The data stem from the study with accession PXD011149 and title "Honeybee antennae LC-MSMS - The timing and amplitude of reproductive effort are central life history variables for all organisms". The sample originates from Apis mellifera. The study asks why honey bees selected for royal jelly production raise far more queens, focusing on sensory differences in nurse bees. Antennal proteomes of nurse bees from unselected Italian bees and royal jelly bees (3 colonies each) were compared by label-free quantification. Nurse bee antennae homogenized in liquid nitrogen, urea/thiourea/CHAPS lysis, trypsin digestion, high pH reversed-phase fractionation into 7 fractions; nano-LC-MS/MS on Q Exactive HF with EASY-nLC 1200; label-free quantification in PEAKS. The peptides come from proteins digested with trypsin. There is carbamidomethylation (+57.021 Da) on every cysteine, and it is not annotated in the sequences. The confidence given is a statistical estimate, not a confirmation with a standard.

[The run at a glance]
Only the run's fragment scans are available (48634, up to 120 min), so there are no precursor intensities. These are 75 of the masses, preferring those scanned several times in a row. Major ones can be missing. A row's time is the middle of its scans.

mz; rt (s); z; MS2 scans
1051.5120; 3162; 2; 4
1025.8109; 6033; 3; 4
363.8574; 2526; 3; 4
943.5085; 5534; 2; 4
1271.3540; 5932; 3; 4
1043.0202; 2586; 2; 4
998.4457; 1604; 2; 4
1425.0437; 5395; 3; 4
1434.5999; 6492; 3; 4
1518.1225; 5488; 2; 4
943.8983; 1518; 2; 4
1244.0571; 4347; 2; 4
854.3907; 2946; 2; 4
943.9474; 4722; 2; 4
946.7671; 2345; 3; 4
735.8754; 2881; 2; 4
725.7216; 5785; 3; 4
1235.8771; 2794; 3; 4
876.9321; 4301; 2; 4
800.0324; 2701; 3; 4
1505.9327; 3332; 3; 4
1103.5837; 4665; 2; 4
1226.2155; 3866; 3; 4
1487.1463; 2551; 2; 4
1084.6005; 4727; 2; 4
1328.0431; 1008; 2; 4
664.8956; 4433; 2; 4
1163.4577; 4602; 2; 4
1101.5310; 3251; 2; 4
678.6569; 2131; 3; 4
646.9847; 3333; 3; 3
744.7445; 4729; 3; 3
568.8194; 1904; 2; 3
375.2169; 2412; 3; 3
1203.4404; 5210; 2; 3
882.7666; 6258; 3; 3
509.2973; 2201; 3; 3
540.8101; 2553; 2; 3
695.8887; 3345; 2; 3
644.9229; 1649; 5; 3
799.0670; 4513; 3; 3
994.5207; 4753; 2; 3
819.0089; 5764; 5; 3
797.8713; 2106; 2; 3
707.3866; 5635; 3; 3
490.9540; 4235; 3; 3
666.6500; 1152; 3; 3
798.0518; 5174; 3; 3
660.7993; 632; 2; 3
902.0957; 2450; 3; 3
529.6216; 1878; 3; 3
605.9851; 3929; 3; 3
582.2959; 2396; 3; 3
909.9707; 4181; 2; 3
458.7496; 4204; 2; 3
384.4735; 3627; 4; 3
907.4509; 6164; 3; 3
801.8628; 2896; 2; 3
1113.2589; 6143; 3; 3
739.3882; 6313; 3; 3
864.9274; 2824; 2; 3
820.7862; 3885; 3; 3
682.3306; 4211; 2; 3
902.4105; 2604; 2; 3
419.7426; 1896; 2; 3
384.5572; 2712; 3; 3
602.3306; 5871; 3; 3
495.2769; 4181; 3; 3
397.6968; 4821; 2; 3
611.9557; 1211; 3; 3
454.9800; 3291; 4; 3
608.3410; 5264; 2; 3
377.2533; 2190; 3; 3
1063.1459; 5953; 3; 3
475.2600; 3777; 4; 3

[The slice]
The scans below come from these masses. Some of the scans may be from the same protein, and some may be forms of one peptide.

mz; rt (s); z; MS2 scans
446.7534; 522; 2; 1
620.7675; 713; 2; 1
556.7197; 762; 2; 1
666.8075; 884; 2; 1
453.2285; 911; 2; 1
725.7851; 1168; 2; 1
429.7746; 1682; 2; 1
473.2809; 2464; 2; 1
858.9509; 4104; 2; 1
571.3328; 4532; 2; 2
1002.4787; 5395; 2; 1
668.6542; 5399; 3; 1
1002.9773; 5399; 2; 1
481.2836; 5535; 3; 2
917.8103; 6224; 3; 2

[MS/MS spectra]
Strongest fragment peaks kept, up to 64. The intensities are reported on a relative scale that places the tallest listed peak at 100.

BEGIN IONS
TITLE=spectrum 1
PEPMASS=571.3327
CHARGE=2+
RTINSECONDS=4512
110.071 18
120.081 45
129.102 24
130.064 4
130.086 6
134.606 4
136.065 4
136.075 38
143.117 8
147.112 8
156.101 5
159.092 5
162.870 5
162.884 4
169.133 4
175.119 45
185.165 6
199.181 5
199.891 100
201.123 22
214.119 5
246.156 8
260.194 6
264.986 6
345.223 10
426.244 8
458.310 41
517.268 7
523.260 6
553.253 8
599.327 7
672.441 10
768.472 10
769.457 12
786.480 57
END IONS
Top candidate: no confident match

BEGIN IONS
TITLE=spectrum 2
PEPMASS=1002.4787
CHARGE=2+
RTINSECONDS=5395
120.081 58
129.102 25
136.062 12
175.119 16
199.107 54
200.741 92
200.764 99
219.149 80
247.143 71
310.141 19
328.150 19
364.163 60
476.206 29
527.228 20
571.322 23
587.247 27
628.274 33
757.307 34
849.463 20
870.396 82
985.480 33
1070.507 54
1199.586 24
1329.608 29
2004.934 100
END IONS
Top candidate: FVTPTEMQSLLETYGCK (very high, 99%)
Protein: Ubiquinone biosynthesis O-methyltransferase, mitochondrial (412082, A0A7M7R5I9)
Explained peaks: [(364.163, "y_3"), (527.228, "y_4"), (628.274, "y_5"), (757.307, "y_6"), (870.396, "y_7"), (1070.507, "y_9"), (1329.608, "y_11"), (247.143, "b_2"), (129.102, "y_1-H2O"), (219.149, "a_2"), (199.107, "internal TP"), (328.150, "internal PTE"), (587.247, "internal PTEMQ"), (120.081, "Imm-F")]

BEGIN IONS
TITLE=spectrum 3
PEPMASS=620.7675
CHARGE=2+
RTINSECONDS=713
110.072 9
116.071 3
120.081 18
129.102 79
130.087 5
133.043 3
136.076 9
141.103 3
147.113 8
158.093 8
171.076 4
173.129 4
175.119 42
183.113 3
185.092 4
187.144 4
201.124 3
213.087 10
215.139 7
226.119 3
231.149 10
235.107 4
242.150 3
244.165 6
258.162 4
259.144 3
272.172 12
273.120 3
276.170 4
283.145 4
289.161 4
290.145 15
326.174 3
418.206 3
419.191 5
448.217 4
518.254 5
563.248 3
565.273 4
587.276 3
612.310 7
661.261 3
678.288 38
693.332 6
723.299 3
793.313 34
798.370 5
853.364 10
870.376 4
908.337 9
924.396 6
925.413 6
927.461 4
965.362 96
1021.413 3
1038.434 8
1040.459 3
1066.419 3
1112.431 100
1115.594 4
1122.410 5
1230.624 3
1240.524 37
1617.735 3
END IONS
Top candidate: KFGDDCVEDR (very high, 99%)
Protein: Uncharacterized protein LOC552608 isoform X1 (552608, A0A7M7GRT6)
Explained peaks: [(175.119, "y_1"), (290.145, "y_2"), (419.191, "y_3"), (518.254, "y_4"), (678.288, "y_5"), (793.313, "y_6"), (908.337, "y_7"), (965.362, "y_8"), (1112.431, "y_9"), (276.170, "b_2"), (448.217, "b_4"), (563.248, "b_5"), (1066.419, "b_9"), (158.093, "y_1-NH3"), (273.120, "y_2-NH3"), (661.261, "y_5-NH3"), (258.162, "b_2-H2O"), (259.144, "b_2-NH3"), (1240.524, "precursor"), (120.081, "Imm-F"), (133.043, "Imm-C(cam)")]
Looks chimeric with: VTNACQFEGGR (2+, m/z 619.78): b_2 201.124, y_3 289.161, y_4 418.206, y_5 565.273, y_6 693.332, y_7 853.364, y_8 924.396

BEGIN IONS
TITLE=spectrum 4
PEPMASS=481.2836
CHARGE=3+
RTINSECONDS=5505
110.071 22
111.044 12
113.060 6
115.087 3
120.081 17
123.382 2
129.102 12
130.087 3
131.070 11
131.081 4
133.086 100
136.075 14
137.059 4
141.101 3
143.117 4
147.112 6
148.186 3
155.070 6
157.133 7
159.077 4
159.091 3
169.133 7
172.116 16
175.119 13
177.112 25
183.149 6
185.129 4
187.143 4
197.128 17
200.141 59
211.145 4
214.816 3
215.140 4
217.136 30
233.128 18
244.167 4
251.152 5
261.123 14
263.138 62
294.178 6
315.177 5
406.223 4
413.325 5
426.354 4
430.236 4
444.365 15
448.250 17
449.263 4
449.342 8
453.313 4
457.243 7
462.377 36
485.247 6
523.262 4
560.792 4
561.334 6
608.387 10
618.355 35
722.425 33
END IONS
Top candidate: none found

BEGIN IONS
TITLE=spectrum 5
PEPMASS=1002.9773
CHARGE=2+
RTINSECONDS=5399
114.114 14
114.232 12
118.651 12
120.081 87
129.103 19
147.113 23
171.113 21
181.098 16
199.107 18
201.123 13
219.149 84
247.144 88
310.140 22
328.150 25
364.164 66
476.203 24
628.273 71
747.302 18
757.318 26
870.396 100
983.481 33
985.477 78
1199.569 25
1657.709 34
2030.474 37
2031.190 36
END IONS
Top candidate: FVTPTEMQSLLETYGCK at M+1 (high, 85%); or something unlisted (very low, 15%)
Protein: Ubiquinone biosynthesis O-methyltransferase, mitochondrial (412082, A0A7M7R5I9)
Explained peaks: [(147.113, "y_1"), (364.164, "y_3"), (628.273, "y_5"), (757.318, "y_6"), (870.396, "y_7"), (983.481, "y_8"), (247.144, "b_2"), (129.103, "y_1-H2O"), (219.149, "a_2"), (171.113, "internal TP-CO"), (181.098, "internal TP-H2O"), (199.107, "internal TP"), (201.123, "internal VT"), (310.140, "internal PTE-H2O"), (328.150, "internal PTE"), (120.081, "Imm-F")]

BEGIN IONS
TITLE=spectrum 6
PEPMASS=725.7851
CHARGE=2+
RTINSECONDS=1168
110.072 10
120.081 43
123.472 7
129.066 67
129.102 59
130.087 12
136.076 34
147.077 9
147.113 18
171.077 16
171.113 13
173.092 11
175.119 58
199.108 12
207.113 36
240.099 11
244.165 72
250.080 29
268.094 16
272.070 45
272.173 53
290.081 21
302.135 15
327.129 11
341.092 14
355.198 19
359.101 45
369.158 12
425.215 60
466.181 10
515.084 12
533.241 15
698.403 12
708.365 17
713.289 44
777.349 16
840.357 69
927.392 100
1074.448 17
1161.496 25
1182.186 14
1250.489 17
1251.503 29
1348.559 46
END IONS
Top candidate: ECSFSGSYCEPK (very high, 99%)
Protein: Uncharacterized protein LOC552608 isoform X1 (552608, A0A7M7GRT6)
Explained peaks: [(147.113, "y_1"), (244.165, "y_2"), (533.241, "y_4"), (840.357, "y_7"), (927.392, "y_8"), (1074.448, "y_9"), (1161.496, "y_10"), (290.081, "b_2"), (129.102, "y_1-H2O"), (130.087, "y_1-NH3"), (355.198, "y_3-H2O"), (272.070, "b_2-H2O"), (359.101, "b_3-H2O"), (120.081, "Imm-F"), (136.076, "Imm-Y")]

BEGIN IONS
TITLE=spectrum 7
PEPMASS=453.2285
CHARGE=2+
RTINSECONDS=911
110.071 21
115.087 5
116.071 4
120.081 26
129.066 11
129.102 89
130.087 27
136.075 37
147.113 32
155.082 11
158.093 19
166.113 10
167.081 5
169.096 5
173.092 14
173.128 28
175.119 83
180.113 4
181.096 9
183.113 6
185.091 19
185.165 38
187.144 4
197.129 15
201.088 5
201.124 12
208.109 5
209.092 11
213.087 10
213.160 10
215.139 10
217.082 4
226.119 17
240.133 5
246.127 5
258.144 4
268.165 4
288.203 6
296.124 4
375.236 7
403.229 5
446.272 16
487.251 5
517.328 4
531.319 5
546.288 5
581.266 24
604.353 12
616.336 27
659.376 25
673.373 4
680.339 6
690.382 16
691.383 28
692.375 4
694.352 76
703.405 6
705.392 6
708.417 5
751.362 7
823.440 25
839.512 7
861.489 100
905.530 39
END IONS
Top candidate: QPSM[Oxidation]ASLR (very high, 99%)
Protein: Uncharacterized protein LOC552608 isoform X1 (552608, A0A7M7GRT6)
Explained peaks: [(175.119, "y_1"), (288.203, "y_2"), (375.236, "y_3"), (446.272, "y_4"), (680.339, "y_6"), (226.119, "b_2"), (158.093, "y_1-NH3"), (208.109, "b_2-H2O"), (209.092, "b_2-NH3"), (296.124, "b_3-NH3")]

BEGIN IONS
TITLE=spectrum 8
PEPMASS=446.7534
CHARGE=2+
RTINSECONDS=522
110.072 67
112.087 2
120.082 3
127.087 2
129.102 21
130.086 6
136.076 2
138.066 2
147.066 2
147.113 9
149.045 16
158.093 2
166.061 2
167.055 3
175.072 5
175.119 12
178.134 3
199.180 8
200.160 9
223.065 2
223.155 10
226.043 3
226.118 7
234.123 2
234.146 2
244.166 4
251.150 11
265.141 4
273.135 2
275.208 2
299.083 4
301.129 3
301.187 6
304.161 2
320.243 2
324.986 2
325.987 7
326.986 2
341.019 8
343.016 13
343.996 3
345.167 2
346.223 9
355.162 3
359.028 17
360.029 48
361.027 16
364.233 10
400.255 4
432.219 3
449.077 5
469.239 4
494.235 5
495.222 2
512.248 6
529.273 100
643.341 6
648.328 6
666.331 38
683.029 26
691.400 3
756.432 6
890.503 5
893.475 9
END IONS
Top candidate: LLHPQER (very high, 99%)
Protein: Uncharacterized protein LOC552608 isoform X1 (552608, A0A7M7GRT6)
Explained peaks: [(175.119, "y_1"), (304.161, "y_2"), (432.219, "y_3"), (529.273, "y_4"), (265.141, "y_4++"), (666.331, "y_5"), (364.233, "b_3"), (158.093, "y_1-NH3"), (512.248, "y_4-NH3"), (346.223, "b_3-H2O"), (199.180, "a_2"), (223.155, "internal LH-CO"), (226.118, "internal PQ"), (251.150, "internal LH"), (355.162, "internal PQE"), (110.072, "Imm-H"), (112.087, "Imm-R-NH3")]

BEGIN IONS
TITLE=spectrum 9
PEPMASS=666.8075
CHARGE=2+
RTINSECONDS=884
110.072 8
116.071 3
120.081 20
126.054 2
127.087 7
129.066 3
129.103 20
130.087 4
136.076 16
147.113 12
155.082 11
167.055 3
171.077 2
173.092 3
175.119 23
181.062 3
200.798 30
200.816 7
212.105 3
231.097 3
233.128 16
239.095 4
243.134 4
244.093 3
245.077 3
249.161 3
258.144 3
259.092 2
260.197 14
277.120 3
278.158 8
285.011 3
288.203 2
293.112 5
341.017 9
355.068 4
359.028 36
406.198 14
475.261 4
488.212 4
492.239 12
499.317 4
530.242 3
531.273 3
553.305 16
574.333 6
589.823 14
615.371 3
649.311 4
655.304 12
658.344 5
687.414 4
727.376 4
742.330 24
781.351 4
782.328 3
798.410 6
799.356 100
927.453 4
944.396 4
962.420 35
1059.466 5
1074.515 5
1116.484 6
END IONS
Top candidate: EEFEATNHIDK (moderate, 80%); or something unlisted (very low, 20%)
Protein: Uncharacterized protein LOC552608 isoform X1 (552608, A0A7M7GRT6), if the peptide is right
Explained peaks: [(147.113, "y_1"), (727.376, "y_6"), (798.410, "y_7"), (927.453, "y_8"), (1074.515, "y_9"), (259.092, "b_2"), (129.103, "y_1-H2O"), (130.087, "y_1-NH3"), (231.097, "a_2"), (110.072, "Imm-H"), (120.081, "Imm-F")]
Looks chimeric with: ESGPYGSYSTER (2+, m/z 666.79): y_1 175.119, y_4 492.239, y_5 655.304, y_7 799.356, y_8 962.420

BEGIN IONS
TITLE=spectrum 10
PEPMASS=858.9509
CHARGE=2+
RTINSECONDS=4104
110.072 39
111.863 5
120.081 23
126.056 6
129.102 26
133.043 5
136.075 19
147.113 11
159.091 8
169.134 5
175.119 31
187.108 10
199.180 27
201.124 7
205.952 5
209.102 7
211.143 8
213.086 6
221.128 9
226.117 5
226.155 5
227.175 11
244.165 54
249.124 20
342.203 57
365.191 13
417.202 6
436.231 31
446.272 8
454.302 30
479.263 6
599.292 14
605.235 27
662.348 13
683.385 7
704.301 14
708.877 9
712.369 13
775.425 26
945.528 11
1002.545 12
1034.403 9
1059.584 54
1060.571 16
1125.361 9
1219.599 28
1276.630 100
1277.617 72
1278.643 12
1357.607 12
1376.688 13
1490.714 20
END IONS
Top candidate: ILDVGCGGGLLSESLAR (very high, 99%)
Protein: Ubiquinone biosynthesis O-methyltransferase, mitochondrial (412082, A0A7M7R5I9)
Explained peaks: [(175.119, "y_1"), (446.272, "y_4"), (662.348, "y_6"), (775.425, "y_7"), (945.528, "y_9"), (1002.545, "y_10"), (1059.584, "y_11"), (1219.599, "y_12"), (1276.630, "y_13"), (1490.714, "y_15"), (227.175, "b_2"), (342.203, "b_3"), (199.180, "a_2"), (201.124, "internal LS"), (133.043, "Imm-C(cam)")]

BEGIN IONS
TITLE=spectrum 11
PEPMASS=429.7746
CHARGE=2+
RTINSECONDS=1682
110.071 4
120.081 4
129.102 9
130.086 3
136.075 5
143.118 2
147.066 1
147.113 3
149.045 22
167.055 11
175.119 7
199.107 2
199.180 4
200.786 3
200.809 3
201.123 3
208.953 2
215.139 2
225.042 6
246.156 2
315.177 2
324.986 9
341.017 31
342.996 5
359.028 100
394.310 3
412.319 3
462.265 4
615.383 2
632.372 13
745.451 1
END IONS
Top candidate: LLGIVTSR (moderate, 80%); or something unlisted (very low, 20%)
Protein: Inosine-5'-monophosphate dehydrogenase (550673, A0A7M7R8Y0), if the peptide is right
Explained peaks: [(175.119, "y_1"), (462.265, "y_4"), (632.372, "y_6"), (745.451, "y_7"), (199.180, "a_2")]

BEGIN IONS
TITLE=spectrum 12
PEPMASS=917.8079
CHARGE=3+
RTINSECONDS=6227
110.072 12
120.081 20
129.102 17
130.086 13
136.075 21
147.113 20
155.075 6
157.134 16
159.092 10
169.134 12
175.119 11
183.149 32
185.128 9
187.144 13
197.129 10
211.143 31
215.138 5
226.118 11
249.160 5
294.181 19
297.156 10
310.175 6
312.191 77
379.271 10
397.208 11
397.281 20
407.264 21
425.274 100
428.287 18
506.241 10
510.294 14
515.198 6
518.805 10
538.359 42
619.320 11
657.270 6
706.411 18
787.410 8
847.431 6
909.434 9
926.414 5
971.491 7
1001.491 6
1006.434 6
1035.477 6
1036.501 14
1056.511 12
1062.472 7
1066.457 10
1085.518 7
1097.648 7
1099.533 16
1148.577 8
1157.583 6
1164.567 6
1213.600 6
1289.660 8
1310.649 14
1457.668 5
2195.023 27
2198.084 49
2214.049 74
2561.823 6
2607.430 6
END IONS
Top candidate: no confident match

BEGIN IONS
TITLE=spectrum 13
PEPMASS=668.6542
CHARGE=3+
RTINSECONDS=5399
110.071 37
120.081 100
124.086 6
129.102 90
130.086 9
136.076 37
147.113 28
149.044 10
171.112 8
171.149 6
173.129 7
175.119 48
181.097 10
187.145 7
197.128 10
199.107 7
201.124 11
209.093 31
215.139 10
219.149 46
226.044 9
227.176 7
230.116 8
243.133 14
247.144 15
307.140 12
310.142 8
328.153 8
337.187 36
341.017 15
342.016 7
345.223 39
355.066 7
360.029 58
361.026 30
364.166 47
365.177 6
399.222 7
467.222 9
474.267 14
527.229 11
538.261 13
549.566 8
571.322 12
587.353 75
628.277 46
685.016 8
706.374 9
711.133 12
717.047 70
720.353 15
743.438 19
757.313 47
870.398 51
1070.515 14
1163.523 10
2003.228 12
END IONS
Same neutral mass as scan 2, at another charge and at about the same time. Recurring here: scan 2's b_2, y_3, y_4, y_5, y_6, y_7 and y_9.
Top candidate: FVTPTEMQSLLETYGCK (very high, 99%)
Protein: Ubiquinone biosynthesis O-methyltransferase, mitochondrial (412082, A0A7M7R5I9)
Explained peaks: [(147.113, "y_1"), (307.140, "y_2"), (364.166, "y_3"), (527.229, "y_4"), (628.277, "y_5"), (757.313, "y_6"), (870.398, "y_7"), (1070.515, "y_9"), (247.144, "b_2"), (129.102, "y_1-H2O"), (130.086, "y_1-NH3"), (219.149, "a_2"), (328.153, "internal PTE"), (399.222, "internal VTPT"), (120.081, "Imm-F"), (136.076, "Imm-Y")]

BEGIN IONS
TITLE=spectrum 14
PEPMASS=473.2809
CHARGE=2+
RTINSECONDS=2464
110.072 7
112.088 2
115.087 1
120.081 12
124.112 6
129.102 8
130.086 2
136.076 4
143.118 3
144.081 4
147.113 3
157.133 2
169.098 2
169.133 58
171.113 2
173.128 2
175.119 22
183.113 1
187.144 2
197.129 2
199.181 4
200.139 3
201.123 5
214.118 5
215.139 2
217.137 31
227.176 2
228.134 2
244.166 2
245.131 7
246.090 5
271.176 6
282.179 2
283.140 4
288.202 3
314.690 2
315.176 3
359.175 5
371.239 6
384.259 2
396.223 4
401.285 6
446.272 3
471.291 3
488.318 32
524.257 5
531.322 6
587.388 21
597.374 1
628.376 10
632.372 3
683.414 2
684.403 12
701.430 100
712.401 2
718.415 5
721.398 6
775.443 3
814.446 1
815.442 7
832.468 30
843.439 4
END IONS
Top candidate: LMNVSLLR (very high, 99%)
Protein: Uncharacterized protein LOC552608 isoform X1 (552608, A0A7M7GRT6)
Explained peaks: [(175.119, "y_1"), (288.202, "y_2"), (401.285, "y_3"), (488.318, "y_4"), (587.388, "y_5"), (701.430, "y_6"), (832.468, "y_7"), (245.131, "b_2"), (359.175, "b_3"), (271.176, "y_2-NH3"), (384.259, "y_3-NH3"), (471.291, "y_4-NH3"), (683.414, "y_6-H2O"), (684.403, "y_6-NH3"), (815.442, "y_7-NH3"), (217.137, "a_2"), (173.128, "internal SL-CO"), (183.113, "internal SL-H2O"), (199.181, "internal LL-CO"), (201.123, "internal SL"), (214.118, "internal NV"), (227.176, "internal LL"), (246.090, "internal MN"), (112.088, "Imm-R-NH3")]

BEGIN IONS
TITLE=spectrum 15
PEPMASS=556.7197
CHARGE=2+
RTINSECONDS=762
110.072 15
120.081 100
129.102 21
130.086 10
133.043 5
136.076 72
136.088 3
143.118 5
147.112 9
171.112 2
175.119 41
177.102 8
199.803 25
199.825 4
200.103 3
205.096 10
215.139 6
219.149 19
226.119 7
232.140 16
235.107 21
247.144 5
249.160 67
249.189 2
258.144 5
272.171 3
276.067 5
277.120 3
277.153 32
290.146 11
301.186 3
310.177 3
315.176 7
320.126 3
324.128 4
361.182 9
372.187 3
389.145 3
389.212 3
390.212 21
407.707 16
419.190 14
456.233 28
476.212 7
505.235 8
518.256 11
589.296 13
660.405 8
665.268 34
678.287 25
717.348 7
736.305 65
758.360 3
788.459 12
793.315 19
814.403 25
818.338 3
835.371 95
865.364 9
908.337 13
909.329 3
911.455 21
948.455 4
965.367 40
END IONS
Compared with scan 3, this peptide measures about 128.10 Da lighter. Shared peaks include scan 3's y_1, y_2, y_3, y_4, y_5, y_6, y_7 and y_8. Shifted by that mass: that scan's b_4 to 320.126 (b_3 here).
Top candidate: FGDDCVEDR (very high, 99%)
Protein: Uncharacterized protein LOC552608 isoform X1 (552608, A0A7M7GRT6)
Explained peaks: [(175.119, "y_1"), (290.146, "y_2"), (419.190, "y_3"), (518.256, "y_4"), (678.287, "y_5"), (793.315, "y_6"), (908.337, "y_7"), (965.367, "y_8"), (205.096, "b_2"), (320.126, "b_3"), (177.102, "a_2"), (120.081, "Imm-F"), (133.043, "Imm-C(cam)")]

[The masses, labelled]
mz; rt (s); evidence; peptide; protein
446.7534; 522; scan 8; LLHPQER; Uncharacterized protein LOC552608 isoform X1 (A0A7M7GRT6)
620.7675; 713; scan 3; KFGDDCVEDR; Uncharacterized protein LOC552608 isoform X1 (A0A7M7GRT6)
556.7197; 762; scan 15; FGDDCVEDR; Uncharacterized protein LOC552608 isoform X1 (A0A7M7GRT6)
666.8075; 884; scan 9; EEFEATNHIDK (uncertain); Uncharacterized protein LOC552608 isoform X1 (A0A7M7GRT6), if the peptide is right
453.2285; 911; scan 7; QPSM[Oxidation]ASLR; Uncharacterized protein LOC552608 isoform X1 (A0A7M7GRT6)
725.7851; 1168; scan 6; ECSFSGSYCEPK; Uncharacterized protein LOC552608 isoform X1 (A0A7M7GRT6)
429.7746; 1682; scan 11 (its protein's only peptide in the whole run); LLGIVTSR (uncertain); Inosine-5'-monophosphate dehydrogenase (A0A7M7R8Y0), if the peptide is right (rests on one peptide)
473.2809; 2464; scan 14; LMNVSLLR; Uncharacterized protein LOC552608 isoform X1 (A0A7M7GRT6)
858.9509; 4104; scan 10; ILDVGCGGGLLSESLAR; Ubiquinone biosynthesis O-methyltransferase, mitochondrial (A0A7M7R5I9)
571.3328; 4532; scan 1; unlabelled; -
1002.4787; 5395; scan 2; FVTPTEMQSLLETYGCK; Ubiquinone biosynthesis O-methyltransferase, mitochondrial (A0A7M7R5I9)
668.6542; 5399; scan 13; FVTPTEMQSLLETYGCK; Ubiquinone biosynthesis O-methyltransferase, mitochondrial (A0A7M7R5I9)
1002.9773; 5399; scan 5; FVTPTEMQSLLETYGCK at M+1; Ubiquinone biosynthesis O-methyltransferase, mitochondrial (A0A7M7R5I9)
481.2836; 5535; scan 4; unlabelled; -
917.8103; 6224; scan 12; unlabelled; -

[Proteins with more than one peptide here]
- Scans 2, 5, 10 and 13: 2 peptides of Ubiquinone biosynthesis O-methyltransferase, mitochondrial (412082, A0A7M7R5I9). These scans cover residues 99-115 and 233-249 of its 286 residues.
- Scans 3, 6, 7, 8, 14 and 15: 6 peptides of Uncharacterized protein LOC552608 isoform X1 (552608, A0A7M7GRT6). These scans cover residues 100-121, 245-252, 256-262 and 275-282 of its 356 residues. Scan 9 may belong here too.